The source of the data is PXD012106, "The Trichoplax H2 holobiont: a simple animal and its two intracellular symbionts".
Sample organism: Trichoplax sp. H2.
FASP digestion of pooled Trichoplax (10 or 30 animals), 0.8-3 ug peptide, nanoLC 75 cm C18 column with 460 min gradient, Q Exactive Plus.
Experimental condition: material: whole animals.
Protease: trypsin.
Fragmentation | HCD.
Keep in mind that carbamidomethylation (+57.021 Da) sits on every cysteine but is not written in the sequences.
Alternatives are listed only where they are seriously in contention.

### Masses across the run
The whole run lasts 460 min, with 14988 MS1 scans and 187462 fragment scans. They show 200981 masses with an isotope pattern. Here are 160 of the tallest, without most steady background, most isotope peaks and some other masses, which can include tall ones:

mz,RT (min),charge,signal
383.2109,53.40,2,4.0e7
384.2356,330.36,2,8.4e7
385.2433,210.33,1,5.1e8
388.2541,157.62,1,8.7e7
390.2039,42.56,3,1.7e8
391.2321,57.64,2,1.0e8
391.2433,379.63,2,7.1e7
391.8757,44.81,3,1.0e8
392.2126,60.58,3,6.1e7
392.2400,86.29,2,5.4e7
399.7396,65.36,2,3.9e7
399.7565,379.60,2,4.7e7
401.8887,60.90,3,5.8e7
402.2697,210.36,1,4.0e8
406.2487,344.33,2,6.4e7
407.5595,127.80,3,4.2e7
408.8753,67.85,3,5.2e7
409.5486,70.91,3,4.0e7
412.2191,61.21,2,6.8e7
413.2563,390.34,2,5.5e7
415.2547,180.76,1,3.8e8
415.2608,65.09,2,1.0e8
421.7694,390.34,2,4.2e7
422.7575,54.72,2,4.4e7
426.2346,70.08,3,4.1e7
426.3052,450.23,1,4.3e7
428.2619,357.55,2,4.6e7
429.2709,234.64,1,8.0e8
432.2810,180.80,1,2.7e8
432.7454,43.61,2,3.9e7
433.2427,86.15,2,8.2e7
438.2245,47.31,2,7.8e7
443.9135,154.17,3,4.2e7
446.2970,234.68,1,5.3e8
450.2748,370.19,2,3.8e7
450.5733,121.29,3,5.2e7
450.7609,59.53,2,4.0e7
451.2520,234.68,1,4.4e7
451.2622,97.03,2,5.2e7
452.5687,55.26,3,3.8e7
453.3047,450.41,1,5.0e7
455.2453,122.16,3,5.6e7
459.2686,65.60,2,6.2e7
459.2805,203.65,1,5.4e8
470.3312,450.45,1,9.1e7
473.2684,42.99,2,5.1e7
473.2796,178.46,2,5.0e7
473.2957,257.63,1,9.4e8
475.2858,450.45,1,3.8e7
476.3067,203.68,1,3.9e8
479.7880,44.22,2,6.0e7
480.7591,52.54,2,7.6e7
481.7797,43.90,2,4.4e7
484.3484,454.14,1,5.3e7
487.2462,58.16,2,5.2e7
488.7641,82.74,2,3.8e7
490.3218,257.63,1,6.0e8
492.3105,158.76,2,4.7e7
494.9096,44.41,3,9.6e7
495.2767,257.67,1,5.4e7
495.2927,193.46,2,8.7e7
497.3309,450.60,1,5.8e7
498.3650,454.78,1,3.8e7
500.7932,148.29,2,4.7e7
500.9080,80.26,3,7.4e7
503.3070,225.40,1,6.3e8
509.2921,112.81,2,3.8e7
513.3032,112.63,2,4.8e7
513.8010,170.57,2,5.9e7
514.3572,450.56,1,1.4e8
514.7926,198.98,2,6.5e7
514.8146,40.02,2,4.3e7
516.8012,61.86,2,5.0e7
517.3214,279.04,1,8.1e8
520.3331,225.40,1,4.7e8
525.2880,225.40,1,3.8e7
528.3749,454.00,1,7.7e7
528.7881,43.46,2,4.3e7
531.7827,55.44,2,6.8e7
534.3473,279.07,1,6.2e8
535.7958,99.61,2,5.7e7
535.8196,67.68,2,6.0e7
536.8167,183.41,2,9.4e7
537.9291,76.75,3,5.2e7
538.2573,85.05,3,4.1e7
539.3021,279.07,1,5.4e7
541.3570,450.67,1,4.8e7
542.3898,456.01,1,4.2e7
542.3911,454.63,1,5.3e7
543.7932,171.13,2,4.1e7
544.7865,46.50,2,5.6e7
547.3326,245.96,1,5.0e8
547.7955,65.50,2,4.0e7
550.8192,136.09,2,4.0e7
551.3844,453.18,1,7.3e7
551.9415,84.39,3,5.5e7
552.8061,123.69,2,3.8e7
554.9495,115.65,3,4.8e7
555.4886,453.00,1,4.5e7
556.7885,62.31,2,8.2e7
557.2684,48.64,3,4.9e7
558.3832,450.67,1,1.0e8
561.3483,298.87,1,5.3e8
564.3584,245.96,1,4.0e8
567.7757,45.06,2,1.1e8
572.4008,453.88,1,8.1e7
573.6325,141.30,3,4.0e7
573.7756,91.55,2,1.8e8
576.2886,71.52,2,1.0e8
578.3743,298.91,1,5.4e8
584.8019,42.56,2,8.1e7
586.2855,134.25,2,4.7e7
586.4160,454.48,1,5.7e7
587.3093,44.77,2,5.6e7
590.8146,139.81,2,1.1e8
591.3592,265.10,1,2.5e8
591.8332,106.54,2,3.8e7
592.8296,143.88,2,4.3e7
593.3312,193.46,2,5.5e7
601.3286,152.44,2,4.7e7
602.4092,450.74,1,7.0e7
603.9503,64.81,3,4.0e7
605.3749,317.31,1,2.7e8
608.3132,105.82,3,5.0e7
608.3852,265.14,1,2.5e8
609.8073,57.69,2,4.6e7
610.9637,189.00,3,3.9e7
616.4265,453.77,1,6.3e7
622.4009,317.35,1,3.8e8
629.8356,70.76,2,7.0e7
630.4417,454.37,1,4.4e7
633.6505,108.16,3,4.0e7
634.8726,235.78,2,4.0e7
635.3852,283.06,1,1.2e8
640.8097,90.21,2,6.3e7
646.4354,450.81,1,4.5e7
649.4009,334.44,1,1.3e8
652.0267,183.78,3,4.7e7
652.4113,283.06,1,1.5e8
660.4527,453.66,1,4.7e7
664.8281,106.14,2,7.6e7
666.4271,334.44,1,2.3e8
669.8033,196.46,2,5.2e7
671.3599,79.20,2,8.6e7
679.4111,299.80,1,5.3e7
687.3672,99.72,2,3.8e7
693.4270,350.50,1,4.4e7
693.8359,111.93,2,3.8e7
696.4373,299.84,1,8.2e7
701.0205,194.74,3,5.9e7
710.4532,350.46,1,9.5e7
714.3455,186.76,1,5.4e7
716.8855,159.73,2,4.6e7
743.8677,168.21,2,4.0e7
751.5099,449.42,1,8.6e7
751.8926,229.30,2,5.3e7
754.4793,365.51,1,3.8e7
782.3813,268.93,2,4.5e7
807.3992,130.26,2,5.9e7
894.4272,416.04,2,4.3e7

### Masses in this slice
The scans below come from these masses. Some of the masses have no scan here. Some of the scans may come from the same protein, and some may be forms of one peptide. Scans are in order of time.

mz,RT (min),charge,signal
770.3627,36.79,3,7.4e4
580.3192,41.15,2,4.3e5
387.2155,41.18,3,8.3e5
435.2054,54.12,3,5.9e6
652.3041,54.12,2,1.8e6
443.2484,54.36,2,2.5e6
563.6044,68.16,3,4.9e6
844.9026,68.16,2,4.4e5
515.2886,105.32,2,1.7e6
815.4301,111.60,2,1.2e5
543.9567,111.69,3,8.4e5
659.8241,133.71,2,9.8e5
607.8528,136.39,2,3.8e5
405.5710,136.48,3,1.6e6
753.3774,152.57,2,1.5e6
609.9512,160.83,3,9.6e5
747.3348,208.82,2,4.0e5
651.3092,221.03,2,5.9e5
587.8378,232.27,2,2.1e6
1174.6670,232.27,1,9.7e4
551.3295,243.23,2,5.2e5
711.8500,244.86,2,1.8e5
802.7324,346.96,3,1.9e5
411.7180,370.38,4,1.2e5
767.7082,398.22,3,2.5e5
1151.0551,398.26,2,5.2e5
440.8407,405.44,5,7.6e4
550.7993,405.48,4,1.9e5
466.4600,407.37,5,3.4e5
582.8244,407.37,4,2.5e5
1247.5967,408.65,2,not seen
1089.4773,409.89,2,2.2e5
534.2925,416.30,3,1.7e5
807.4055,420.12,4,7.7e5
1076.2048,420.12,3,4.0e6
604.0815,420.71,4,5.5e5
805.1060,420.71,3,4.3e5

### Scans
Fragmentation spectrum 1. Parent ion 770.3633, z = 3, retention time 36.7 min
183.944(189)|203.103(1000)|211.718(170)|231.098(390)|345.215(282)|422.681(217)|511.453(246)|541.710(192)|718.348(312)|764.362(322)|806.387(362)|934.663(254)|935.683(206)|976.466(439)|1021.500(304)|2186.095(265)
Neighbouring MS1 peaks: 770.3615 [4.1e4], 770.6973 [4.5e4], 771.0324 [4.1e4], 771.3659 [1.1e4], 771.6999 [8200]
Proposed sequence: ETRANMVEGSGSLEDQLENTK selected as M+1
Assignment confidence: 55%
From: SH3 domain-containing protein (TRIADDRAFT_59818, B3S6I6, Trichoplax adhaerens), if the peptide is right
Ion assignments: 203.103 (a(2)), 231.098 (b(2)), 764.362 (p-NH3^3), 976.466 (y(8))

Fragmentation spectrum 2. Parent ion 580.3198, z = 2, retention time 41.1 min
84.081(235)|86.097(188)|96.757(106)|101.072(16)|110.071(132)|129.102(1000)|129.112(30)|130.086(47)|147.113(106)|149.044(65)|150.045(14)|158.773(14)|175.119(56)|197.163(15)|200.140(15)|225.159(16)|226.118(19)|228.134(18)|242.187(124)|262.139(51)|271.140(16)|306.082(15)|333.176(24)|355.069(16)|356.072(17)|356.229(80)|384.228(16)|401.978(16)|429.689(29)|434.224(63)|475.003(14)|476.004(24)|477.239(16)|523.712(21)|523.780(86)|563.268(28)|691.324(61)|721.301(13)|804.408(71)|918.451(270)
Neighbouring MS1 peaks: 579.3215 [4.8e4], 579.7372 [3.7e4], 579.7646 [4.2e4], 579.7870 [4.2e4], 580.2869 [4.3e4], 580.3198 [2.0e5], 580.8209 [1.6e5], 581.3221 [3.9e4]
Proposed sequence: IKNIQETADK
Assignment confidence: 99%
From: SH3 domain-containing protein (TRIADDRAFT_59818, B3S6I6, Trichoplax adhaerens)
Ion assignments: 84.081 (imm. K-NH3), 86.097 (imm. L/I), 101.072 (imm. Q), 129.102 (y(1)-H2O), 130.086 (y(1)-NH3), 147.113 (y(1)), 225.159 (b(2)-NH3), 242.187 (b(2)), 262.139 (y(2)), 333.176 (y(3)), 356.229 (b(3)), 434.224 (y(4)), 523.780 (y(9)^2), 563.268 (y(5)), 691.324 (y(6)), 804.408 (y(7)), 918.451 (y(8))

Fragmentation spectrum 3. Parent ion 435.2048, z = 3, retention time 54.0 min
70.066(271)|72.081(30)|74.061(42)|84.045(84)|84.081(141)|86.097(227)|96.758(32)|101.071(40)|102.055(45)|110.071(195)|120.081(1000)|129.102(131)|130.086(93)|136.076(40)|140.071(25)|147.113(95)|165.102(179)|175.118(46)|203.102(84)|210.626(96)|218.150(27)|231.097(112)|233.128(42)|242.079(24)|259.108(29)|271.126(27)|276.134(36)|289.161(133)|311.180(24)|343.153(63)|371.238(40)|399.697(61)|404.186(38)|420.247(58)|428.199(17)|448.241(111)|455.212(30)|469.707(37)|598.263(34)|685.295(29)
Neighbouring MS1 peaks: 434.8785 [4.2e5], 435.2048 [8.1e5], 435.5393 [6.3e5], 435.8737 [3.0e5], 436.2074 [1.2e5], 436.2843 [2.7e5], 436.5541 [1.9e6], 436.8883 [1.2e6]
Proposed sequence: FQTELSGHDNR
Assignment confidence: 99%
From: SH3 domain-containing protein (TRIADDRAFT_59818, B3S6I6, Trichoplax adhaerens)
Ion assignments: 74.061 (imm. T), 84.045 (imm. E-H2O), 86.097 (imm. L/I), 101.071 (imm. Q), 102.055 (imm. E), 110.071 (imm. H), 120.081 (imm. F), 175.118 (y(1)), 203.102 (int TE-CO), 231.097 (int TE), 259.108 (b(2)-NH3), 271.126 (y(4)^2), 276.134 (b(2)), 289.161 (y(2)), 343.153 (y(6)^2), 399.697 (y(7)^2), 404.186 (y(3)), 455.212 (y(8)-H2O^2), 598.263 (y(5)), 685.295 (y(6))

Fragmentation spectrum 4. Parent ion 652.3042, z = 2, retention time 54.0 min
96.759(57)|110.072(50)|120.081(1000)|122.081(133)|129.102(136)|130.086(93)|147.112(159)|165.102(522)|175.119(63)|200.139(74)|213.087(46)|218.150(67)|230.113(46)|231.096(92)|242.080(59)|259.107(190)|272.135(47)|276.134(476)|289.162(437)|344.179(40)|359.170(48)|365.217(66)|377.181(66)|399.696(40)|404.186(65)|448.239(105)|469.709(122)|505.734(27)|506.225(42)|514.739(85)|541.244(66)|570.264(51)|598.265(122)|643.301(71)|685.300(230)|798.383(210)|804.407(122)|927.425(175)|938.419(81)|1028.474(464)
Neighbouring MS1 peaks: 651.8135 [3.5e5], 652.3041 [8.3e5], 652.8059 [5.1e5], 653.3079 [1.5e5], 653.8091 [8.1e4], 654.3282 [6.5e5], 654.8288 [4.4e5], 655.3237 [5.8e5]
The same neutral mass as scan 3, in a different charge state and at about the same time. The peaks in common include scan 3's b(2), y(1), y(2), y(3), y(5), y(6) and y(7)^2.
Proposed sequence: FQTELSGHDNR
Assignment confidence: 99%
From: SH3 domain-containing protein (TRIADDRAFT_59818, B3S6I6, Trichoplax adhaerens)
Ion assignments: 110.072 (imm. H), 120.081 (imm. F), 175.119 (y(1)), 213.087 (int TE-H2O), 230.113 (int QT), 231.096 (int TE), 259.107 (b(2)-NH3), 272.135 (y(2)-NH3), 276.134 (b(2)), 289.162 (y(2)), 344.179 (int TEL), 359.170 (b(3)-H2O), 377.181 (b(3)), 399.696 (y(7)^2), 404.186 (y(3)), 505.734 (y(9)-H2O^2), 506.225 (b(4)), 514.739 (y(9)^2), 541.244 (y(4)), 598.265 (y(5)), 643.301 (p-H2O^2), 685.300 (y(6)), 798.383 (y(7)), 927.425 (y(8)), 1028.474 (y(9))

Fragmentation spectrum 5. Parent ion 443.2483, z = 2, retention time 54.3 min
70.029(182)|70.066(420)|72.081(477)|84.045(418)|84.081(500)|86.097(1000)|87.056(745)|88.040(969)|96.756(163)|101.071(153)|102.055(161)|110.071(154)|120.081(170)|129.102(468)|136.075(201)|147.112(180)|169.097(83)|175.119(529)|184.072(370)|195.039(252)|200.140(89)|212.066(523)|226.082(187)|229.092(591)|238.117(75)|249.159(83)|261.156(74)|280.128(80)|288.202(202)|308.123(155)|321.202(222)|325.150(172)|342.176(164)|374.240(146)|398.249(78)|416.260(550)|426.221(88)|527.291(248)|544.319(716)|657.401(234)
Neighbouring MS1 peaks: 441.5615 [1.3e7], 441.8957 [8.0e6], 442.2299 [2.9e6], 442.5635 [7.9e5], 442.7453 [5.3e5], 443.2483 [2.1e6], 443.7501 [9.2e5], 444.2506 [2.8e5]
Proposed sequence: NNLQQLR
Assignment confidence: 98%
From: SH3 domain-containing protein (TRIADDRAFT_59818, B3S6I6, Trichoplax adhaerens)
Ion assignments: 84.045 (imm. Q-NH3), 86.097 (imm. L/I), 87.056 (a(1)), 101.071 (imm. Q), 175.119 (y(1)), 212.066 (b(2)-NH3), 229.092 (b(2)), 288.202 (y(2)), 325.150 (b(3)-NH3), 342.176 (b(3)), 398.249 (y(3)-H2O), 416.260 (y(3)), 527.291 (y(4)-NH3), 544.319 (y(4)), 657.401 (y(5))

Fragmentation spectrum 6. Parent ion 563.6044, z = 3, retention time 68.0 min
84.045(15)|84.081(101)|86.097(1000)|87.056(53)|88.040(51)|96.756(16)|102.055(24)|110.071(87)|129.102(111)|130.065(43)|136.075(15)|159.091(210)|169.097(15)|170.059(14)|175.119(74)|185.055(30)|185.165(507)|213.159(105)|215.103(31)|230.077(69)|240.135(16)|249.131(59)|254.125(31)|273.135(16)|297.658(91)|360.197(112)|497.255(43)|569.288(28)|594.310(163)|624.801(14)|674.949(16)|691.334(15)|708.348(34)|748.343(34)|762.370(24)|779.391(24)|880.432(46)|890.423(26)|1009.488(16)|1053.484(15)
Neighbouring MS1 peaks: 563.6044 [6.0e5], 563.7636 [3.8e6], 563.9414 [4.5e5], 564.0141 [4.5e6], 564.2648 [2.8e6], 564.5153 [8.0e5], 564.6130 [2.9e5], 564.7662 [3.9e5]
Proposed sequence: LVNDGHYQSDNISAR
Assignment confidence: 90%
From: SH3 domain-containing protein (TRIADDRAFT_59818, B3S6I6, Trichoplax adhaerens)
Ion assignments: 84.045 (imm. Q-NH3), 86.097 (imm. L/I), 87.056 (imm. N), 88.040 (imm. D), 110.071 (imm. H), 136.075 (imm. Y), 175.119 (y(1)), 185.165 (a(2)), 213.159 (b(2)), 230.077 (int ND), 762.370 (y(7)), 890.423 (y(8)), 1053.484 (y(9))
Likely co-fragmented peptide: IVDNWEDNEKETANPHGQR [z=4] - 360.197 (y(3)), 497.255 (y(4)), 594.310 (y(5)), 708.348 (y(6)), 779.391 (y(7)), 880.432 (y(8))

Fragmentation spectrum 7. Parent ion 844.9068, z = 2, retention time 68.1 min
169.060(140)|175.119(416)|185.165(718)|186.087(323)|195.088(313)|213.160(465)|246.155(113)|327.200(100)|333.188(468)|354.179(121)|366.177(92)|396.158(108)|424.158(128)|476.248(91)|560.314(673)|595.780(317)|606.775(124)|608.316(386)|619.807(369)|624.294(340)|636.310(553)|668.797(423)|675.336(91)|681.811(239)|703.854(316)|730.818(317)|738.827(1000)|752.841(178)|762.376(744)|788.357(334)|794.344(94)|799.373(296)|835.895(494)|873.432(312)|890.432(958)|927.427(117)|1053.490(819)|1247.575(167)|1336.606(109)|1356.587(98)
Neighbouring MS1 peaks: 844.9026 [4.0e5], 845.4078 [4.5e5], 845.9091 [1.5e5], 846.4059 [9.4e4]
Same neutral mass as scan 6, in a different charge state and at about the same time. The peaks in common include scan 6's b(2), y(1), y(7), y(8) and y(9).
Proposed sequence: LVNDGHYQSDNISAR
Assignment confidence: 99%
From: SH3 domain-containing protein (TRIADDRAFT_59818, B3S6I6, Trichoplax adhaerens)
Ion assignments: 175.119 (y(1)), 185.165 (a(2)), 195.088 (int GH), 213.160 (b(2)), 246.155 (y(2)), 327.200 (b(3)), 333.188 (y(3)), 424.158 (int NDGH), 560.314 (y(5)), 595.780 (y(10)^2), 608.316 (a(6)), 624.294 (y(11)^2), 636.310 (b(6)), 675.336 (y(6)), 681.811 (y(12)^2), 738.827 (y(13)^2), 762.376 (y(7)), 788.357 (y(14)^2), 799.373 (b(7)), 835.895 (p-H2O^2), 890.432 (y(8)), 927.427 (b(8)), 1053.490 (y(9)), 1247.575 (y(11))

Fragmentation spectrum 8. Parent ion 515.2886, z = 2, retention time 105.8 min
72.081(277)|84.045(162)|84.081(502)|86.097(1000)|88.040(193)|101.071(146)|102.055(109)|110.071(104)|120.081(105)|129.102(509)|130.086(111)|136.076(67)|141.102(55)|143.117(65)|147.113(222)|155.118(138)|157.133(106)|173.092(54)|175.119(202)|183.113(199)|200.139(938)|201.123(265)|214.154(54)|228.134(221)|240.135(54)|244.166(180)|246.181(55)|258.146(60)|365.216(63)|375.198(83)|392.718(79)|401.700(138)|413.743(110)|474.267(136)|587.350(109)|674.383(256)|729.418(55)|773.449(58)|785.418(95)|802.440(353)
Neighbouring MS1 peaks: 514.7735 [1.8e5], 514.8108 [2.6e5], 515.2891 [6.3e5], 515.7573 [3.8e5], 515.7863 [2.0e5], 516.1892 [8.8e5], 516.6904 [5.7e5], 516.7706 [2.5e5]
Proposed sequence: NIQSIVAER
Assignment confidence: 99%
From: SH3 domain-containing protein (TRIADDRAFT_59818, B3S6I6, Trichoplax adhaerens)
Ion assignments: 72.081 (imm. V), 84.045 (imm. E-H2O), 86.097 (imm. L/I), 101.071 (imm. Q), 102.055 (imm. E), 175.119 (y(1)), 183.113 (int SI-H2O), 200.139 (a(2)), 201.123 (int SI), 228.134 (b(2)), 375.198 (y(3)), 392.718 (y(7)-H2O^2), 474.267 (y(4)), 587.350 (y(5)), 674.383 (y(6)), 785.418 (y(7)-NH3), 802.440 (y(7))

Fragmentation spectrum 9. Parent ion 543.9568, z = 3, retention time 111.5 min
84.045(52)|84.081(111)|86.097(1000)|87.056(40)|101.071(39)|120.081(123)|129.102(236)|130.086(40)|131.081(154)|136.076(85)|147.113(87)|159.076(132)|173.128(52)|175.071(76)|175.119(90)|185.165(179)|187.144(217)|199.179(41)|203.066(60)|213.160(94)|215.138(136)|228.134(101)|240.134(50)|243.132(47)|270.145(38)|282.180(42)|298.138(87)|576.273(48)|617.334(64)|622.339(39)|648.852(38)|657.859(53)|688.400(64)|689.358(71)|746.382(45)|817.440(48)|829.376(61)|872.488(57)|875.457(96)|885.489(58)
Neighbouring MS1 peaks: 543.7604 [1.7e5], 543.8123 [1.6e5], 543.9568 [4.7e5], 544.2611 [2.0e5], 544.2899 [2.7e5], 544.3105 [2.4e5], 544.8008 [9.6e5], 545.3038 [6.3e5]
Proposed sequence: DSLATEKNNLQQLR
Assignment confidence: 90%
From: SH3 domain-containing protein (TRIADDRAFT_59818, B3S6I6, Trichoplax adhaerens)
Ion assignments: 84.045 (imm. E-H2O), 84.081 (imm. K-NH3), 86.097 (imm. L/I), 87.056 (imm. N), 101.071 (imm. Q), 175.071 (a(2)), 175.119 (y(1)), 203.066 (b(2)), 298.138 (b(3)-H2O), 622.339 (y(10)^2), 648.852 (y(11)-H2O^2), 657.859 (y(11)^2), 885.489 (y(7))

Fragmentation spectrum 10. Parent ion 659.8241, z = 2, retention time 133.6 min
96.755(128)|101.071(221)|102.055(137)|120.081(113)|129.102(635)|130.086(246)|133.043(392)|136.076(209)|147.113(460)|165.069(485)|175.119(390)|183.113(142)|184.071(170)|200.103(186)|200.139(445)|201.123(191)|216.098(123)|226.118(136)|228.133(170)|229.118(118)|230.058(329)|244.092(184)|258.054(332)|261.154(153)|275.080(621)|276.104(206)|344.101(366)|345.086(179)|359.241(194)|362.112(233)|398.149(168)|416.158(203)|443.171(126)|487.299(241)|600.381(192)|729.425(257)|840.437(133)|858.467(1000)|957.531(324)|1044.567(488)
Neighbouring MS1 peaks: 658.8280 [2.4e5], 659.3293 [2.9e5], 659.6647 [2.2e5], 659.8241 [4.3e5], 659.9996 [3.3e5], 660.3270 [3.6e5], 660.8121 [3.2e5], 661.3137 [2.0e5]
Proposed sequence: CNSVEEIQALR
Assignment confidence: 99%
From: SH3 domain-containing protein (TRIADDRAFT_59818, B3S6I6, Trichoplax adhaerens)
Ion assignments: 101.071 (imm. Q), 102.055 (imm. E), 133.043 (a(1)), 175.119 (y(1)), 200.103 (int QA), 201.123 (int VE-CO), 229.118 (int VE), 258.054 (b(2)-NH3), 275.080 (b(2)), 344.101 (b(3)-H2O), 345.086 (b(3)-NH3), 359.241 (y(3)), 362.112 (b(3)), 443.171 (b(4)-H2O), 487.299 (y(4)), 600.381 (y(5)), 729.425 (y(6)), 858.467 (y(7)), 957.531 (y(8)), 1044.567 (y(9))

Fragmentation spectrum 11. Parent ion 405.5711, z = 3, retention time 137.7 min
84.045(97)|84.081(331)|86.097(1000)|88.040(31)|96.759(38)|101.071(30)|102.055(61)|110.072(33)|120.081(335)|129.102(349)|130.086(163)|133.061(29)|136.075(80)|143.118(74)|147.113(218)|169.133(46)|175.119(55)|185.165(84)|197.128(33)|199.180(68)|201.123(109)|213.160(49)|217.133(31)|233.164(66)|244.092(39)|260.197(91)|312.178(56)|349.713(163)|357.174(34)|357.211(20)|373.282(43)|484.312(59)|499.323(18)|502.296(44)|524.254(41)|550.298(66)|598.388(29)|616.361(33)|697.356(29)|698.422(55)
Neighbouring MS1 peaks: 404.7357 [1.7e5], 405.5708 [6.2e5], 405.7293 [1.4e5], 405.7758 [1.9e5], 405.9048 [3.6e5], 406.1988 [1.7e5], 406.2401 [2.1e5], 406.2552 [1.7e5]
Proposed sequence: IKDLEDQLLK
Assignment confidence: 99%
From: SH3 domain-containing protein (TRIADDRAFT_59818, B3S6I6, Trichoplax adhaerens)
Ion assignments: 84.045 (imm. E-H2O), 84.081 (imm. K-NH3), 86.097 (imm. L/I), 88.040 (imm. D), 101.071 (imm. Q), 102.055 (imm. E), 129.102 (y(1)-H2O), 130.086 (y(1)-NH3), 147.113 (y(1)), 260.197 (y(2)), 357.174 (int DQL), 357.211 (b(3)), 373.282 (y(3)), 484.312 (y(4)-NH3), 616.361 (y(5))

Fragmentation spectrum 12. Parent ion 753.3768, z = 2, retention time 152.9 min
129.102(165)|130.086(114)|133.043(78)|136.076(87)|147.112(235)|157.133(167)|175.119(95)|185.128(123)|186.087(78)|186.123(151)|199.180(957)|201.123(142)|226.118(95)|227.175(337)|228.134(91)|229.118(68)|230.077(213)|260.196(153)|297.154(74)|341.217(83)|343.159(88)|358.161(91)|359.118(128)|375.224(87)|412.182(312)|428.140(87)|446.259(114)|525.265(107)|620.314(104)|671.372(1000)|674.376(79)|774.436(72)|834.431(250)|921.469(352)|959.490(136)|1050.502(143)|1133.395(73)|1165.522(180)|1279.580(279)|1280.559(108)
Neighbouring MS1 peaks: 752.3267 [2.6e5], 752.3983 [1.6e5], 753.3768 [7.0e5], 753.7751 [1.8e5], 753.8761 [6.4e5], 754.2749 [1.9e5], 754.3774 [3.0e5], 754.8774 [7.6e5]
Proposed sequence: LLNDESYPQADIK
Assignment confidence: 99%
From: SH3 domain-containing protein (TRIADDRAFT_59818, B3S6I6, Trichoplax adhaerens)
Ion assignments: 129.102 (y(1)-H2O), 130.086 (y(1)-NH3), 136.076 (imm. Y), 147.112 (y(1)), 199.180 (a(2)), 201.123 (int DI-CO), 226.118 (int PQ), 227.175 (b(2)), 228.134 (int LN), 229.118 (int DI), 230.077 (int ND), 260.196 (y(2)), 297.154 (int PQA), 341.217 (b(3)), 343.159 (int LND), 359.118 (int NDE), 375.224 (y(3)), 412.182 (int PQAD), 446.259 (y(4)), 525.265 (int PQADI), 671.372 (y(6)), 834.431 (y(7)), 921.469 (y(8)), 1050.502 (y(9)), 1165.522 (y(10)), 1279.580 (y(11))

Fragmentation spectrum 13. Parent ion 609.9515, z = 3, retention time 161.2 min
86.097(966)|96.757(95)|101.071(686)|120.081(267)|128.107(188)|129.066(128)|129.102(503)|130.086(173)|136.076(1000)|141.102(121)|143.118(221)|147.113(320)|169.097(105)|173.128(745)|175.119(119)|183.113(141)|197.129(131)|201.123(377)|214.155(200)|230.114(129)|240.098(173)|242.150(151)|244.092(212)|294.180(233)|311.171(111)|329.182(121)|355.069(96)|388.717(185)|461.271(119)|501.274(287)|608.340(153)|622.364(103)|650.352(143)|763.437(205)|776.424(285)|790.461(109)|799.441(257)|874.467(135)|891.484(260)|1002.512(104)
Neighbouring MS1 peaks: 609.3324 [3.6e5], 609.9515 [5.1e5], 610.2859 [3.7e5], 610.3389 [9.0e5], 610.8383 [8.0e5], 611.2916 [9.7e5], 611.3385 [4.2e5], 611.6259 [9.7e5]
Proposed sequence: SLQDDSYQDPAFVQSK
Assignment confidence: 90%
From: SH3 domain-containing protein (TRIADDRAFT_59818, B3S6I6, Trichoplax adhaerens)
Ion assignments: 86.097 (imm. L/I), 101.071 (imm. Q), 120.081 (imm. F), 129.102 (y(1)-H2O), 130.086 (y(1)-NH3), 136.076 (imm. Y), 141.102 (int PA-CO), 147.113 (y(1)), 169.097 (int PA), 173.128 (a(2)), 183.113 (b(2)-H2O), 201.123 (b(2)), 214.155 (int LQ-CO), 242.150 (int LQ), 244.092 (int QD), 311.171 (b(3)-H2O), 329.182 (b(3)), 388.717 (y(7)^2), 461.271 (y(4)), 608.340 (y(5)), 776.424 (y(7))

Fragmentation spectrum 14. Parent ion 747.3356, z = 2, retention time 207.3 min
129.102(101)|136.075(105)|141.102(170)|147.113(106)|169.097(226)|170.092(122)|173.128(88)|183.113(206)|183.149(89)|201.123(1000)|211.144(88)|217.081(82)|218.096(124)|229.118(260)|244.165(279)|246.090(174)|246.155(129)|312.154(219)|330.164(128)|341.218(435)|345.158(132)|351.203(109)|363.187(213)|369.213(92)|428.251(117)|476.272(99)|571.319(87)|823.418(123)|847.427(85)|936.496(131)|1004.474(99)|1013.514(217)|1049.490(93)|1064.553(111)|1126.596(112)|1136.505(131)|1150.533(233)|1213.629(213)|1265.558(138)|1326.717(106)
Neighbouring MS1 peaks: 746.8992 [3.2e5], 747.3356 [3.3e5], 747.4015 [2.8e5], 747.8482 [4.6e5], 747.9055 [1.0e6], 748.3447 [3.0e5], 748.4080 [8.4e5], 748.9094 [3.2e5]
Proposed sequence: DIEDEETWISEK
Assignment confidence: 90%
From: SH3 domain-containing protein (TRIADDRAFT_59818, B3S6I6, Trichoplax adhaerens)
Ion assignments: 129.102 (y(1)-H2O), 147.113 (y(1)), 201.123 (a(2)), 229.118 (b(2)), 330.164 (a(3)), 363.187 (y(3)), 476.272 (y(4)), 1136.505 (y(9)), 1265.558 (y(10))
Likely co-fragmented peptide: APLSIEEVEVSPPK [z=2] - 169.097 (b(2)), 244.165 (y(2)), 341.218 (y(3)), 369.213 (b(4)), 428.251 (y(4)), 1013.514 (y(9)), 1126.596 (y(10)), 1213.629 (y(11)), 1326.717 (y(12))

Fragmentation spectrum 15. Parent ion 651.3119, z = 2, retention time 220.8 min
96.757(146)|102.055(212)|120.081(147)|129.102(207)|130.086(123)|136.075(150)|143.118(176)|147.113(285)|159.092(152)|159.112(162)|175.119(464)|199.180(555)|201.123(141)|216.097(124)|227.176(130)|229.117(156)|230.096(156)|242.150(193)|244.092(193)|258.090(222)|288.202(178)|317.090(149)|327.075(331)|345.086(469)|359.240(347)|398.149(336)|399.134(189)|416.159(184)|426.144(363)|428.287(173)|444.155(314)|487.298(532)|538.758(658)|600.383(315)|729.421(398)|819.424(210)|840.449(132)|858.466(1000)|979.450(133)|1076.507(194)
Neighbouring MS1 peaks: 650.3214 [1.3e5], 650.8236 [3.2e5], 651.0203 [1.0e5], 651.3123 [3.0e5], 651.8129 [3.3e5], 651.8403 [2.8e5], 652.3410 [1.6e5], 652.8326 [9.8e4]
Against scan 10, the neutral mass is about 17.02 Da lighter. Shared peaks include scan 10's y(1), y(3), y(4), y(5), y(6) and y(7). Moved by the same mass: scan 10's b(3) to 345.086.
Proposed sequence: CN[Ammonia-loss]SVEEIQALR
Assignment confidence: 75%
From: SH3 domain-containing protein (TRIADDRAFT_59818, B3S6I6, Trichoplax adhaerens), if the peptide is right
Ion assignments: 102.055 (imm. E), 175.119 (y(1)), 201.123 (int VE-CO), 229.117 (int VE), 242.150 (int IQ), 288.202 (y(2)), 317.090 (a(3)), 327.075 (b(3)-H2O), 345.086 (b(3)), 359.240 (y(3)), 416.159 (a(4)), 426.144 (b(4)-H2O), 444.155 (b(4)), 487.298 (y(4)), 600.383 (y(5)), 729.421 (y(6)), 840.449 (y(7)-H2O), 858.466 (y(7))

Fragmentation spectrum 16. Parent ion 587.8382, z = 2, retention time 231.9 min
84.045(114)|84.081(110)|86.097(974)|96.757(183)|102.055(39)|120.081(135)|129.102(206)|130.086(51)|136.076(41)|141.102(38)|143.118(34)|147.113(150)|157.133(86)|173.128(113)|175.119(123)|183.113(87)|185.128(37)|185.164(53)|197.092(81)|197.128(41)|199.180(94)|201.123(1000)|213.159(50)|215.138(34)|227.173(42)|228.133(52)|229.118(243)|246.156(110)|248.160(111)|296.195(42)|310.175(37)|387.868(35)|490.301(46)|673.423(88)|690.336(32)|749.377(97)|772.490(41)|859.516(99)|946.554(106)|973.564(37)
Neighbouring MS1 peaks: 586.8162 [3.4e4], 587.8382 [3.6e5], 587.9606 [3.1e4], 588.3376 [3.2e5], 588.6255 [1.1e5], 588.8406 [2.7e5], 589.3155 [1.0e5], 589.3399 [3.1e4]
Proposed sequence: DLSSVQALITK
Assignment confidence: 99%
From: SH3 domain-containing protein (TRIADDRAFT_59818, B3S6I6, Trichoplax adhaerens)
Ion assignments: 84.045 (imm. Q-NH3), 84.081 (imm. K-NH3), 86.097 (imm. L/I), 129.102 (y(1)-H2O), 130.086 (y(1)-NH3), 147.113 (y(1)), 157.133 (int AL-CO), 185.128 (int AL), 197.128 (int IT-H2O), 199.180 (int LI-CO), 201.123 (a(2)), 215.138 (int IT), 227.173 (int LI), 228.133 (int VQ), 229.118 (b(2)), 248.160 (y(2)), 673.423 (y(6)), 772.490 (y(7)), 859.516 (y(8)), 946.554 (y(9))

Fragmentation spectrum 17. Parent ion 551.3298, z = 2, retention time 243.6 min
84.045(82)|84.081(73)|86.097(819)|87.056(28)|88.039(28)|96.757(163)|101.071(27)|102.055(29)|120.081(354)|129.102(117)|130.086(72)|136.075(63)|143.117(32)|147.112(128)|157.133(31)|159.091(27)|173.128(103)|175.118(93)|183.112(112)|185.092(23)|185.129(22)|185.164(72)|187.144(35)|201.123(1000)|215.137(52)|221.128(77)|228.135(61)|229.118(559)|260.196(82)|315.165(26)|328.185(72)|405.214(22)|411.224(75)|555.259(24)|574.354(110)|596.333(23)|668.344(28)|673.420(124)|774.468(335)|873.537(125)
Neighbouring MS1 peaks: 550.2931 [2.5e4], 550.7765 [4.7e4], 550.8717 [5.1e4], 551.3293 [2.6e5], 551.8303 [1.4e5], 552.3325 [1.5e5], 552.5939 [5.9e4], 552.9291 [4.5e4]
Proposed sequence: DLVTVSNILK
Assignment confidence: 99%
From: SH3 domain-containing protein (TRIADDRAFT_59818, B3S6I6, Trichoplax adhaerens)
Ion assignments: 84.081 (imm. K-NH3), 86.097 (imm. L/I), 87.056 (imm. N), 88.039 (a(1)), 129.102 (y(1)-H2O), 130.086 (y(1)-NH3), 147.112 (y(1)), 201.123 (a(2)), 228.135 (int NI), 229.118 (b(2)), 260.196 (y(2)), 315.165 (int SNI), 328.185 (b(3)), 411.224 (b(4)-H2O), 574.354 (y(5)), 673.420 (y(6)), 774.468 (y(7)), 873.537 (y(8))

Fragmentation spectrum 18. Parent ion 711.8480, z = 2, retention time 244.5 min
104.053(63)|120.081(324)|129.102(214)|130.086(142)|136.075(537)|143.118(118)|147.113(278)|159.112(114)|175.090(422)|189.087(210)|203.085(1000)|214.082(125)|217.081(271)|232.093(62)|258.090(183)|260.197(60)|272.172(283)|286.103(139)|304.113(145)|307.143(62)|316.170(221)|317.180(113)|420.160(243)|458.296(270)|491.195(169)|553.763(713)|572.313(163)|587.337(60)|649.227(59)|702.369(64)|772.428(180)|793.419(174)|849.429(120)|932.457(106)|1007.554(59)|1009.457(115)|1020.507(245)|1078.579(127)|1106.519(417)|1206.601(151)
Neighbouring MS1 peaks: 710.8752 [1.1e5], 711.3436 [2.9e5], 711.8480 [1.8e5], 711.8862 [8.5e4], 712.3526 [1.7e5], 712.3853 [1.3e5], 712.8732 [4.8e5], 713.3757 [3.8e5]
Proposed sequence: MALPCFDEPTLK selected as M+1
Assignment confidence: 90%
From: Aminopeptidase (TRIADDRAFT_36517, B3S7T8, Trichoplax adhaerens)
Ion assignments: 104.053 (imm. M), 120.081 (imm. F), 129.102 (y(1)-H2O), 130.086 (y(1)-NH3), 147.113 (y(1)), 175.090 (a(2)), 203.085 (b(2)), 258.090 (int PC), 260.197 (y(2)), 316.170 (b(3)), 458.296 (y(4)), 553.763 (y(9)^2), 587.337 (y(5)), 649.227 (int PCFDE), 702.369 (y(6)), 849.429 (y(7)), 1009.457 (y(8)), 1106.519 (y(9))

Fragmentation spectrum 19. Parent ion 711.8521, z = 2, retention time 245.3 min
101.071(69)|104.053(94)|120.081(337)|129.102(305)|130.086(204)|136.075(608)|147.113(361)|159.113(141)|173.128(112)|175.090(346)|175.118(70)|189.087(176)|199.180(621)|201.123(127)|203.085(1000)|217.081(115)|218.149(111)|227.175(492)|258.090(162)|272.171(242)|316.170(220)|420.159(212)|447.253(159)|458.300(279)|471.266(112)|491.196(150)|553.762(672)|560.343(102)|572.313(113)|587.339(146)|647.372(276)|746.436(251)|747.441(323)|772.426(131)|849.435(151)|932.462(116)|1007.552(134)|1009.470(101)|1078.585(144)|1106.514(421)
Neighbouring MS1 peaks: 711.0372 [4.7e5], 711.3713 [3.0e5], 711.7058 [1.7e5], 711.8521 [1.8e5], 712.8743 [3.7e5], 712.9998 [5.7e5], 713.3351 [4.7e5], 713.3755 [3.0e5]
Proposed sequence: MALPCFDEPTLK selected as M+1
Assignment confidence: 90%
From: Aminopeptidase (TRIADDRAFT_36517, B3S7T8, Trichoplax adhaerens)
Ion assignments: 104.053 (imm. M), 120.081 (imm. F), 129.102 (y(1)-H2O), 130.086 (y(1)-NH3), 147.113 (y(1)), 175.090 (a(2)), 203.085 (b(2)), 258.090 (int PC), 316.170 (b(3)), 458.300 (y(4)), 553.762 (y(9)^2), 587.339 (y(5)), 849.435 (y(7)), 1009.470 (y(8)), 1106.514 (y(9))
Likely co-fragmented peptide: LIVEDAVNDDNSVVSLTQAK [z=3] - 218.149 (y(2)), 227.175 (b(2)), 447.253 (y(4)), 560.343 (y(5)), 647.372 (y(6)), 746.436 (y(7))

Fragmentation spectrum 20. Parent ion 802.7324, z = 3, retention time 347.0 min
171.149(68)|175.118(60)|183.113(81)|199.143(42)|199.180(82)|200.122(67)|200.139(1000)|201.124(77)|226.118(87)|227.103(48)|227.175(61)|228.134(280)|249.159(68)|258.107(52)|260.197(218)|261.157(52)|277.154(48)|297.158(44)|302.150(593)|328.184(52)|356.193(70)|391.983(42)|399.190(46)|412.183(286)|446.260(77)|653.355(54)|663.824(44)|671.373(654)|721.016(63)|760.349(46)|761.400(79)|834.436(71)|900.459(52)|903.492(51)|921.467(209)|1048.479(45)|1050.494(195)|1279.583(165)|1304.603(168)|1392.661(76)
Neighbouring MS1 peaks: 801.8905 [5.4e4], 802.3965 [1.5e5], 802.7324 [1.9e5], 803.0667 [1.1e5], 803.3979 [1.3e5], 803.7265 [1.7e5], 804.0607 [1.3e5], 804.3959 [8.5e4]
Proposed sequence: NIQETADKLLNDESYPQADIK selected as M+1
Assignment confidence: 99%
From: SH3 domain-containing protein (TRIADDRAFT_59818, B3S6I6, Trichoplax adhaerens)
Ion assignments: 199.180 (int LL-CO), 200.139 (a(2)), 226.118 (int PQ), 227.175 (int LL), 228.134 (b(2)), 258.107 (int QE), 260.197 (y(2)), 297.158 (int PQA), 356.193 (b(3)), 412.183 (int PQAD), 446.260 (y(4)), 653.355 (y(6)-H2O), 671.373 (y(6)), 834.436 (y(7)), 921.467 (y(8)), 1279.583 (y(11)), 1392.661 (y(12))

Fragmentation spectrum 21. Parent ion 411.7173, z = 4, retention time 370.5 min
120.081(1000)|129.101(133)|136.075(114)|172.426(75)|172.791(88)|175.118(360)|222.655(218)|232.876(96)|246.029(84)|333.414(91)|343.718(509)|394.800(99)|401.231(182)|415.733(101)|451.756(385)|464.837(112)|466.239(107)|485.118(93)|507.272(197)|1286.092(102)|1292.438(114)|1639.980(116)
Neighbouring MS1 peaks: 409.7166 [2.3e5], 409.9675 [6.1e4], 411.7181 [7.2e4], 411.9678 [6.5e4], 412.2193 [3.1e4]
Proposed sequence: KHEAFETDLEIRR
Assignment confidence: 99%
From: SH3 domain-containing protein (TRIADDRAFT_59818, B3S6I6, Trichoplax adhaerens)
Ion assignments: 120.081 (imm. F), 175.118 (y(1)), 222.655 (y(3)^2), 343.718 (y(5)^2), 401.231 (y(6)^2), 451.756 (y(7)^2), 466.239 (b(4)), 507.272 (y(8)-H2O^2)

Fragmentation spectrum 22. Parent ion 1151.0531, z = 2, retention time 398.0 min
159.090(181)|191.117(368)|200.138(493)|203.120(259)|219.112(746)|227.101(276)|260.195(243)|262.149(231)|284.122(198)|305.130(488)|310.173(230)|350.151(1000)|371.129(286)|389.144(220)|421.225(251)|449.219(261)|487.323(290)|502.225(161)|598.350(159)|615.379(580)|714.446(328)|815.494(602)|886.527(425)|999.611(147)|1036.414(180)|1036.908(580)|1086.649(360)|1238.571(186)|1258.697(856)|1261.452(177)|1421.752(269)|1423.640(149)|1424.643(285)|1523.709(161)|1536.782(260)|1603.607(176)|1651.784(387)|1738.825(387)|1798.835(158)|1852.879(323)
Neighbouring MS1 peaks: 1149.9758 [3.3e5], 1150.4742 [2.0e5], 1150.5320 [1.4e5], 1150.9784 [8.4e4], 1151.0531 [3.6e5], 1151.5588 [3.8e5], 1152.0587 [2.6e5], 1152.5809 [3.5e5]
Proposed sequence: FAMVNSDDYGDSLATVQNLLK
Assignment confidence: 99%
From: SH3 domain-containing protein (TRIADDRAFT_59818, B3S6I6, Trichoplax adhaerens)
Ion assignments: 191.117 (a(2)), 219.112 (b(2)), 260.195 (y(2)), 350.151 (b(3)), 421.225 (a(4)), 449.219 (b(4)), 487.323 (y(4)), 598.350 (y(5)-NH3), 615.379 (y(5)), 714.446 (y(6)), 815.494 (y(7)), 886.527 (y(8)), 999.611 (y(9)), 1086.649 (y(10)), 1258.697 (y(12)), 1421.752 (y(13)), 1536.782 (y(14)), 1738.825 (y(16)), 1852.879 (y(17))

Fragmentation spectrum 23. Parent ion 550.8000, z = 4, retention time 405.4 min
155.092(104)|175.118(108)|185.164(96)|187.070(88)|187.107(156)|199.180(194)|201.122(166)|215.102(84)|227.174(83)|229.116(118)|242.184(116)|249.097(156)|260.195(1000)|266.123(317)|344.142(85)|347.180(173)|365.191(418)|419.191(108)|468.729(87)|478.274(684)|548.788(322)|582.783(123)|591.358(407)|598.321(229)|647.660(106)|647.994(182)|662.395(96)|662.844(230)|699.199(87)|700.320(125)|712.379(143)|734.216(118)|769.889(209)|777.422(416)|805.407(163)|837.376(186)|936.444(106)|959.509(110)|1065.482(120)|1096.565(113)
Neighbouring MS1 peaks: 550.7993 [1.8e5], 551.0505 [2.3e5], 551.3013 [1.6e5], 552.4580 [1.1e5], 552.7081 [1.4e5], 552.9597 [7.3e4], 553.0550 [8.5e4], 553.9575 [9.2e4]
Proposed sequence: HQVLLADVEVHAERVEDLK
Assignment confidence: 99%
From: SH3 domain-containing protein (TRIADDRAFT_59818, B3S6I6, Trichoplax adhaerens)
Ion assignments: 187.070 (int AD), 187.107 (int DV-CO), 199.180 (int LL-CO), 201.122 (int VE-CO), 215.102 (int DV), 227.174 (int LL), 229.116 (int VE), 242.184 (y(2)-H2O), 249.097 (b(2)-NH3), 260.195 (y(2)), 266.123 (b(2)), 344.142 (int DVE), 347.180 (b(3)-H2O), 365.191 (b(3)), 478.274 (b(4)), 548.788 (y(9)^2), 591.358 (b(5)), 598.321 (y(10)^2), 647.660 (b(17)^3), 647.994 (b(17)^3 iso1), 662.395 (b(6)), 662.844 (y(11)^2), 712.379 (y(12)^2), 769.889 (y(13)^2), 777.422 (b(7)), 805.407 (y(14)^2), 959.509 (y(8)), 1096.565 (y(9))

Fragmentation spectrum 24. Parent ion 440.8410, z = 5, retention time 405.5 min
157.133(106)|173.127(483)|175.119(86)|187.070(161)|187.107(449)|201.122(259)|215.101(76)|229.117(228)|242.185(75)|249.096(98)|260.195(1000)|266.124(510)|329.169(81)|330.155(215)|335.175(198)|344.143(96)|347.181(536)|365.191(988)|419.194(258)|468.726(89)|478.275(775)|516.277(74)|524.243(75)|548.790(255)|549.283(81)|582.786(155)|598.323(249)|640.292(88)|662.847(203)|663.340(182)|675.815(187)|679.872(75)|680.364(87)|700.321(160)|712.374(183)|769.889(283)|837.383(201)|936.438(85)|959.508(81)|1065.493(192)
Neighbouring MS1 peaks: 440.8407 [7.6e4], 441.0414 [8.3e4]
Same neutral mass as scan 23, in a different charge state and at about the same time. The peaks in common include that scan's b(4), y(2), y(8), y(9)^2, y(10)^2, y(11)^2, y(12)^2 and y(13)^2.
Proposed sequence: HQVLLADVEVHAERVEDLK
Assignment confidence: 99%
From: SH3 domain-containing protein (TRIADDRAFT_59818, B3S6I6, Trichoplax adhaerens)
Ion assignments: 187.070 (int AD), 187.107 (int DV-CO), 201.122 (int VE-CO), 215.101 (int DV), 229.117 (int VE), 242.185 (y(2)-H2O), 249.096 (b(2)-NH3), 260.195 (y(2)), 266.124 (b(2)), 344.143 (int DVE), 347.181 (b(3)-H2O), 365.191 (b(3)), 478.275 (b(4)), 548.790 (y(9)^2), 598.323 (y(10)^2), 662.847 (y(11)^2), 712.374 (y(12)^2), 769.889 (y(13)^2), 959.508 (y(8))

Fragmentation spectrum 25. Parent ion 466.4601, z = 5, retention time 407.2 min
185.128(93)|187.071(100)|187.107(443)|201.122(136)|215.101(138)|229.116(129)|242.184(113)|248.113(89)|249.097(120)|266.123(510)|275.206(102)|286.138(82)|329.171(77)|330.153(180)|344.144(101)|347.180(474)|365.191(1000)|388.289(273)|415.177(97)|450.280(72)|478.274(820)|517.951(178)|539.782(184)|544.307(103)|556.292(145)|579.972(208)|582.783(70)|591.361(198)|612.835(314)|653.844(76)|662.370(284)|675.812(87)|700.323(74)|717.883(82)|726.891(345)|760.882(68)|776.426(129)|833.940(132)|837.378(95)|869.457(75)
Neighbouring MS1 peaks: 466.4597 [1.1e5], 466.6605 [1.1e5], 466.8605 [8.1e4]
Relative to scan 23, this peptide measures about 128.09 Da heavier. Recurring here: that scan's b(2), b(3), b(4) and b(5). Moved by the same mass, divided by the ion's charge: that scan's y(2) to 388.289 (y(3) here), y(9)^2 to 612.835 (y(10)^2 here), y(10)^2 to 662.370 (y(11)^2 here), y(11)^2 to 726.891 (y(12)^2 here), y(12)^2 to 776.426 (y(13)^2 here).
Proposed sequence: HQVLLADVEVHAERVEDLKK
Assignment confidence: 99%
From: SH3 domain-containing protein (TRIADDRAFT_59818, B3S6I6, Trichoplax adhaerens)
Ion assignments: 185.128 (int LA), 187.071 (int AD), 187.107 (int DV-CO), 201.122 (int VE-CO), 215.101 (int DV), 229.116 (int VE), 242.184 (int LK), 248.113 (b(2)-H2O), 249.097 (b(2)-NH3), 266.123 (b(2)), 275.206 (y(2)), 286.138 (int ADV), 344.144 (int DVE), 347.180 (b(3)-H2O), 365.191 (b(3)), 388.289 (y(3)), 415.177 (int ADVE), 450.280 (a(4)), 478.274 (b(4)), 517.951 (y(13)^3), 544.307 (y(9)^2), 556.292 (y(14)^3), 579.972 (y(15)^3), 591.361 (b(5)), 612.835 (y(10)^2), 662.370 (y(11)^2), 717.883 (y(12)-H2O^2), 726.891 (y(12)^2), 776.426 (y(13)^2), 833.940 (y(14)^2), 869.457 (y(15)^2)

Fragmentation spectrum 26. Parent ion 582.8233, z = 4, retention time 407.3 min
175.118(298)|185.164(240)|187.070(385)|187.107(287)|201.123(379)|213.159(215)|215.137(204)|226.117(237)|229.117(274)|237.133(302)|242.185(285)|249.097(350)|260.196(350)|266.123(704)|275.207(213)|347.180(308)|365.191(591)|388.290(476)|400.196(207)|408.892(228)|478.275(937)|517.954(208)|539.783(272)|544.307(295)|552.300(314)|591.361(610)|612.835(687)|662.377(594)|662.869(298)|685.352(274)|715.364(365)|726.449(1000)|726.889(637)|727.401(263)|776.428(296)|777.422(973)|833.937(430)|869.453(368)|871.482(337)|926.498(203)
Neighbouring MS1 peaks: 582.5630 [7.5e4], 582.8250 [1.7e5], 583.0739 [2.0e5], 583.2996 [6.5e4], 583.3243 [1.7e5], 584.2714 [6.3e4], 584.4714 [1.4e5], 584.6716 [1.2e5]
The same neutral mass as scan 25, in a different charge state and at about the same time. The peaks in common include scan 25's y(3), y(9)^2, y(10)^2, y(12)^2, y(13)^2, y(13)^3, y(14)^2 and y(15)^2.
Proposed sequence: HQVLLADVEVHAERVEDLKK
Assignment confidence: 99%
From: SH3 domain-containing protein (TRIADDRAFT_59818, B3S6I6, Trichoplax adhaerens)
Ion assignments: 185.164 (int VL-CO), 187.070 (int AD), 201.123 (int VE-CO), 213.159 (int VL), 229.117 (int VE), 237.133 (int VH), 242.185 (int LK), 249.097 (b(2)-NH3), 266.123 (b(2)), 275.207 (y(2)), 347.180 (b(3)-H2O), 365.191 (b(3)), 388.290 (y(3)), 408.892 (y(10)^3), 478.275 (b(4)), 517.954 (y(13)^3), 544.307 (y(9)^2), 591.361 (b(5)), 612.835 (y(10)^2), 685.352 (b(18)^3), 726.889 (y(12)^2), 776.428 (y(13)^2), 777.422 (b(7)), 833.937 (y(14)^2), 869.453 (y(15)^2)

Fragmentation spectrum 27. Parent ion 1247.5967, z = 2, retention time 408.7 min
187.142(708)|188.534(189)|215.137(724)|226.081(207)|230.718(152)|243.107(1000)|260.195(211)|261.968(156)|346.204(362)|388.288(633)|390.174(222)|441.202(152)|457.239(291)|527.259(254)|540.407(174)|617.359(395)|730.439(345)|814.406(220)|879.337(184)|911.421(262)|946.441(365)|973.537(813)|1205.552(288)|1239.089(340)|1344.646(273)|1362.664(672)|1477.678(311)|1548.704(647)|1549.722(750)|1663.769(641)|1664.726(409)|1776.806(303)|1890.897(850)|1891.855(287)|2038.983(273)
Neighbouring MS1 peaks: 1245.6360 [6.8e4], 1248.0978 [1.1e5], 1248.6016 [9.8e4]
Proposed sequence: TLNQFNLDADEMEGWLNDKLK
Assignment confidence: 99%
From: SH3 domain-containing protein (TRIADDRAFT_59818, B3S6I6, Trichoplax adhaerens)
Ion assignments: 187.142 (a(2)), 215.137 (b(2)), 243.107 (int NQ), 260.195 (y(2)), 388.288 (y(3)), 390.174 (int NQF), 457.239 (b(4)), 617.359 (y(5)), 730.439 (y(6)), 814.406 (b(7)-NH3), 946.441 (b(8)), 973.537 (y(8)), 1239.089 (p-NH3^2), 1344.646 (y(11)-H2O), 1362.664 (y(11)), 1477.678 (y(12)), 1548.704 (y(13)), 1663.769 (y(14)), 1776.806 (y(15)), 1890.897 (y(16))

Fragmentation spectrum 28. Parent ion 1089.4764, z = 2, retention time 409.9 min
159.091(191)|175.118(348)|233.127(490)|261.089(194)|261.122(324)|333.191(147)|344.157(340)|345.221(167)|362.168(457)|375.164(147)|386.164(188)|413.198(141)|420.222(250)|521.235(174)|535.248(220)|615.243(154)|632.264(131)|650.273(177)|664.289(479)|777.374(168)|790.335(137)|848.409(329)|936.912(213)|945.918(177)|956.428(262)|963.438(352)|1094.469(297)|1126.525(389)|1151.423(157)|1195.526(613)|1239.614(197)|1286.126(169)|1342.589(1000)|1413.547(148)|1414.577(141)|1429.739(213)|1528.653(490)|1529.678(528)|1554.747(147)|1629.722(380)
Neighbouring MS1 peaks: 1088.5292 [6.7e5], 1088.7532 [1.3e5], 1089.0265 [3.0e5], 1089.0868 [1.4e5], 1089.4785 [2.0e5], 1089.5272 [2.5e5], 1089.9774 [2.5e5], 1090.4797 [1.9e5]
Proposed sequence: SSNPYTWFTMDAIEDSWK
Assignment confidence: 99%
From: SH3 domain-containing protein (TRIADDRAFT_59818, B3S6I6, Trichoplax adhaerens)
Ion assignments: 159.091 (imm. W), 261.122 (a(3)), 333.191 (y(2)), 344.157 (int PYT-H2O), 362.168 (int PYT), 375.164 (int NPY), 386.164 (b(4)), 420.222 (y(3)), 535.248 (y(4)), 632.264 (b(6)-H2O), 650.273 (b(6)), 664.289 (y(5)), 777.374 (y(6)), 848.409 (y(7)), 936.912 (y(15)-NH3^2), 963.438 (y(8)), 1094.469 (y(9)), 1195.526 (y(10)), 1342.589 (y(11)), 1528.653 (y(12)), 1629.722 (y(13))

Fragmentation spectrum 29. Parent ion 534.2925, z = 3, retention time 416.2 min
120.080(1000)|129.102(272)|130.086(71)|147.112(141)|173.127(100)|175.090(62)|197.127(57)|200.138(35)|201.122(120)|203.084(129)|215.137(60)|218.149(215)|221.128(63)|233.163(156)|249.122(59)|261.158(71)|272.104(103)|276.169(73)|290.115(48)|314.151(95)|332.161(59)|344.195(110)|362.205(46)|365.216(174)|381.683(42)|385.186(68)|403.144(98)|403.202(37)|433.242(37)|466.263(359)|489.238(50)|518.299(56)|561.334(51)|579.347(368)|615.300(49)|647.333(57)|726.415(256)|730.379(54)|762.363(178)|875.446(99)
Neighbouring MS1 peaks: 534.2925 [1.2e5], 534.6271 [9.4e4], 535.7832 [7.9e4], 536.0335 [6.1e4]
Proposed sequence: FKELEDLFLTFAK
Assignment confidence: 99%
From: SH3 domain-containing protein (TRIADDRAFT_59818, B3S6I6, Trichoplax adhaerens)
Ion assignments: 120.080 (imm. F), 129.102 (y(1)-H2O), 130.086 (y(1)-NH3), 147.112 (y(1)), 197.127 (int LT-H2O), 200.138 (y(2)-H2O), 201.122 (y(2)-NH3), 215.137 (int LT), 218.149 (y(2)), 221.128 (int TF-CO), 233.163 (int LF-CO), 249.122 (int TF), 261.158 (int LF), 276.169 (b(2)), 344.195 (int FLT-H2O), 362.205 (int FLT), 365.216 (y(3)), 381.683 (b(6)^2), 433.242 (int LTFA), 466.263 (y(4)), 518.299 (b(4)), 561.334 (y(5)-H2O), 579.347 (y(5)), 647.333 (b(5)), 726.415 (y(6)), 762.363 (b(6)), 875.446 (b(7))

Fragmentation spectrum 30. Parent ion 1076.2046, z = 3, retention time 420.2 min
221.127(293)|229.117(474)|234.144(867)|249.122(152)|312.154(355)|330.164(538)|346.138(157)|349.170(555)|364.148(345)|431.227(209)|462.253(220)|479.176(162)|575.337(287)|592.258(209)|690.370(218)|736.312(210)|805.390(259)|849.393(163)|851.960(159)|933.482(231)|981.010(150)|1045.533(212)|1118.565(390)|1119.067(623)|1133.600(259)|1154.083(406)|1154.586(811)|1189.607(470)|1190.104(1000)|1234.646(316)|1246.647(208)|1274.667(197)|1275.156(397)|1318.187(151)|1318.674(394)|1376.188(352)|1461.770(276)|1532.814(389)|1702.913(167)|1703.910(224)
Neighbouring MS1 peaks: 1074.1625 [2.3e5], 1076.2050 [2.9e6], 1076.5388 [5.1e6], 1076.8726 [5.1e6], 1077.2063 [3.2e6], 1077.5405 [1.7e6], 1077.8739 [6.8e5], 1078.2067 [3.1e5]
Proposed sequence: LDTFDSGLAAFEQEGIANLTSLKDDLIDSK
Assignment confidence: 99%
From: SH3 domain-containing protein (TRIADDRAFT_59818, B3S6I6, Trichoplax adhaerens)
Ion assignments: 221.127 (int TF-CO), 229.117 (b(2)), 234.144 (y(2)), 249.122 (int TF), 312.154 (b(3)-H2O), 330.164 (b(3)), 346.138 (int DTF-H2O), 349.170 (y(3)), 364.148 (int DTF), 462.253 (y(4)), 479.176 (int DTFD), 575.337 (y(5)), 592.258 (b(5)), 736.312 (b(7)), 805.390 (y(7)), 849.393 (b(8)), 851.960 (y(16)^2), 933.482 (y(8)), 1118.565 (y(20)^2), 1119.067 (y(20)^2 iso1), 1133.600 (y(10)), 1154.083 (y(21)^2), 1154.586 (y(21)^2 iso1), 1189.607 (y(22)^2), 1190.104 (y(22)^2 iso1), 1234.646 (y(11)), 1461.770 (y(13)), 1532.814 (y(14)), 1702.913 (y(16)), 1703.910 (y(16) iso1)

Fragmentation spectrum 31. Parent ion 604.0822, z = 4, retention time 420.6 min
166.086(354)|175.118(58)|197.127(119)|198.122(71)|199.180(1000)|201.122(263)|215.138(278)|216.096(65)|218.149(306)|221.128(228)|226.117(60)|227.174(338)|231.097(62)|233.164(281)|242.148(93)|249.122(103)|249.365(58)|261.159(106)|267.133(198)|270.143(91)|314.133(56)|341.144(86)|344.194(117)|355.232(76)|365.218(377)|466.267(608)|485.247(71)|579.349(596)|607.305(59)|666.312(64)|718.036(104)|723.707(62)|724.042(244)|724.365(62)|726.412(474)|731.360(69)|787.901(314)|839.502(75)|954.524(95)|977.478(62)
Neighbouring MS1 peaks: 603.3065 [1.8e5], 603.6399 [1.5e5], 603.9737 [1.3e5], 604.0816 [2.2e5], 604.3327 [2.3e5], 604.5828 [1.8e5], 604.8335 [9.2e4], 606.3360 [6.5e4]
Compared with scan 29, the neutral mass is about 812.44 Da heavier. Recurring here: scan 29's y(2), y(3), y(4), y(5) and y(6). Moved by the same mass, divided by the ion's charge: that scan's b(6)^2 to 787.901 (b(13)^2 here).
Proposed sequence: LLQSQDKFKELEDLFLTFAK
Assignment confidence: 90%
From: SH3 domain-containing protein (TRIADDRAFT_59818, B3S6I6, Trichoplax adhaerens)
Ion assignments: 197.127 (int LT-H2O), 199.180 (a(2)), 201.122 (y(2)-NH3), 215.138 (int LT), 216.096 (int QS), 218.149 (y(2)), 221.128 (int TF-CO), 227.174 (b(2)), 233.164 (int LF-CO), 242.148 (int LQ), 249.122 (int TF), 261.159 (int LF), 355.232 (b(3)), 365.218 (y(3)), 466.267 (y(4)), 579.349 (y(5)), 726.412 (y(6)), 787.901 (b(13)^2), 839.502 (y(7)), 954.524 (y(8))

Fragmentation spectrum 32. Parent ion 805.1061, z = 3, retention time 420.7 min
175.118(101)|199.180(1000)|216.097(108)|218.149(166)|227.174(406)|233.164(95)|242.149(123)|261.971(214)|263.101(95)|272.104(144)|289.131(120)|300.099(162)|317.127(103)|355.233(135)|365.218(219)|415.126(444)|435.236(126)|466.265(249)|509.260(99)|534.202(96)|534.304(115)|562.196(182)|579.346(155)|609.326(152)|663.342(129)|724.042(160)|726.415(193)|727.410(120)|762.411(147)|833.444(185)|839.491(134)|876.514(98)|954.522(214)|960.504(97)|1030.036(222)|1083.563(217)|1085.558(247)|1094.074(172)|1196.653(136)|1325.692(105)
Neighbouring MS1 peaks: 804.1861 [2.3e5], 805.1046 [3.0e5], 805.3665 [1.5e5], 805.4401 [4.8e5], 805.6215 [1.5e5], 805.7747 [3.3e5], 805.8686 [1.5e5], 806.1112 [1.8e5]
Same neutral mass as scan 31, at another charge and at about the same time. The peaks in common include that scan's b(3), y(2), y(3), y(4), y(5), y(6), y(7) and y(8).
Proposed sequence: LLQSQDKFKELEDLFLTFAK
Assignment confidence: 99%
From: SH3 domain-containing protein (TRIADDRAFT_59818, B3S6I6, Trichoplax adhaerens)
Ion assignments: 199.180 (a(2)), 216.097 (int QS), 218.149 (y(2)), 227.174 (b(2)), 242.149 (int LQ), 355.233 (b(3)), 365.218 (y(3)), 466.265 (y(4)), 579.346 (y(5)), 609.326 (b(10)^2), 663.342 (y(11)^2), 726.415 (y(6)), 727.410 (y(12)^2), 839.491 (y(7)), 954.522 (y(8)), 960.504 (b(8)), 1030.036 (y(17)^2), 1083.563 (y(9)), 1085.558 (y(18)-NH3^2), 1094.074 (y(18)^2), 1196.653 (y(10)), 1325.692 (y(11))

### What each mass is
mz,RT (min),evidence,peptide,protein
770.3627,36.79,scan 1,ETRANMVEGSGSLEDQLENTK selected as M+1 (uncertain),"SH3 domain-containing protein (B3S6I6), if the peptide is right"
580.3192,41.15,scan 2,IKNIQETADK,SH3 domain-containing protein (B3S6I6)
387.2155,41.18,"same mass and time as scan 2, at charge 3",IKNIQETADK,SH3 domain-containing protein (B3S6I6)
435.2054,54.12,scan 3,FQTELSGHDNR,SH3 domain-containing protein (B3S6I6)
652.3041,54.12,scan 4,FQTELSGHDNR,SH3 domain-containing protein (B3S6I6)
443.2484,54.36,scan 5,NNLQQLR,SH3 domain-containing protein (B3S6I6)
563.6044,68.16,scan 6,LVNDGHYQSDNISAR,SH3 domain-containing protein (B3S6I6)
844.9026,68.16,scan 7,LVNDGHYQSDNISAR,SH3 domain-containing protein (B3S6I6)
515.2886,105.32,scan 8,NIQSIVAER,SH3 domain-containing protein (B3S6I6)
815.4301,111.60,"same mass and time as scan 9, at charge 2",DSLATEKNNLQQLR,SH3 domain-containing protein (B3S6I6)
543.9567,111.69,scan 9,DSLATEKNNLQQLR,SH3 domain-containing protein (B3S6I6)
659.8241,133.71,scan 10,CNSVEEIQALR,SH3 domain-containing protein (B3S6I6)
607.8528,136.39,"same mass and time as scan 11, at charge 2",IKDLEDQLLK,SH3 domain-containing protein (B3S6I6)
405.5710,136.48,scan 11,IKDLEDQLLK,SH3 domain-containing protein (B3S6I6)
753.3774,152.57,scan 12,LLNDESYPQADIK,SH3 domain-containing protein (B3S6I6)
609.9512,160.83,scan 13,SLQDDSYQDPAFVQSK,SH3 domain-containing protein (B3S6I6)
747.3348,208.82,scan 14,DIEDEETWISEK,SH3 domain-containing protein (B3S6I6)
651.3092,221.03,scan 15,CN[Ammonia-loss]SVEEIQALR (uncertain),"SH3 domain-containing protein (B3S6I6), if the peptide is right"
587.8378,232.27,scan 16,DLSSVQALITK,SH3 domain-containing protein (B3S6I6)
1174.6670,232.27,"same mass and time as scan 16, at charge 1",DLSSVQALITK,SH3 domain-containing protein (B3S6I6)
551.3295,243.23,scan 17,DLVTVSNILK,SH3 domain-containing protein (B3S6I6)
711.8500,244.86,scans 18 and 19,MALPCFDEPTLK selected as M+1,Aminopeptidase (B3S7T8)
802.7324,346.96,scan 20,NIQETADKLLNDESYPQADIK selected as M+1,SH3 domain-containing protein (B3S6I6)
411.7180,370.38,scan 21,KHEAFETDLEIRR,SH3 domain-containing protein (B3S6I6)
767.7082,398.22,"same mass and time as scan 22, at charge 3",FAMVNSDDYGDSLATVQNLLK,SH3 domain-containing protein (B3S6I6)
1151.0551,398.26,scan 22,FAMVNSDDYGDSLATVQNLLK,SH3 domain-containing protein (B3S6I6)
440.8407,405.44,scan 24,HQVLLADVEVHAERVEDLK,SH3 domain-containing protein (B3S6I6)
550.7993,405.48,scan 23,HQVLLADVEVHAERVEDLK,SH3 domain-containing protein (B3S6I6)
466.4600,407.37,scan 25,HQVLLADVEVHAERVEDLKK,SH3 domain-containing protein (B3S6I6)
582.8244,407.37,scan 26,HQVLLADVEVHAERVEDLKK,SH3 domain-containing protein (B3S6I6)
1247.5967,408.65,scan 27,TLNQFNLDADEMEGWLNDKLK,SH3 domain-containing protein (B3S6I6)
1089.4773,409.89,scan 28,SSNPYTWFTMDAIEDSWK,SH3 domain-containing protein (B3S6I6)
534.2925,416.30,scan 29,FKELEDLFLTFAK,SH3 domain-containing protein (B3S6I6)
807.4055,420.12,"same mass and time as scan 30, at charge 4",LDTFDSGLAAFEQEGIANLTSLKDDLIDSK,SH3 domain-containing protein (B3S6I6)
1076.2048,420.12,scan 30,LDTFDSGLAAFEQEGIANLTSLKDDLIDSK,SH3 domain-containing protein (B3S6I6)
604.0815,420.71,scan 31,LLQSQDKFKELEDLFLTFAK,SH3 domain-containing protein (B3S6I6)
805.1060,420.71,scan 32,LLQSQDKFKELEDLFLTFAK,SH3 domain-containing protein (B3S6I6)

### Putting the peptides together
- Scans 2, 3, 4, 5, 6, 7, 8, 9, 10, 11, 12, 13, 14, 16, 17, 20, 21, 22, 23, 24, 25, 26, 27, 28, 29, 30, 31 and 32: 23 peptides of SH3 domain-containing protein (TRIADDRAFT_59818, B3S6I6, Trichoplax adhaerens). These scans cover residues 1498-1534, 1579-1588, 1635-1644, 1646-1665, 1718-1729, 1755-1788, 1836-1869, 1882-1896, 1953-1993, 2025-2044, 2066-2076, 2084-2097 and 2109-2135 of its 2413 residues. Scans 1 and 15 may belong here too.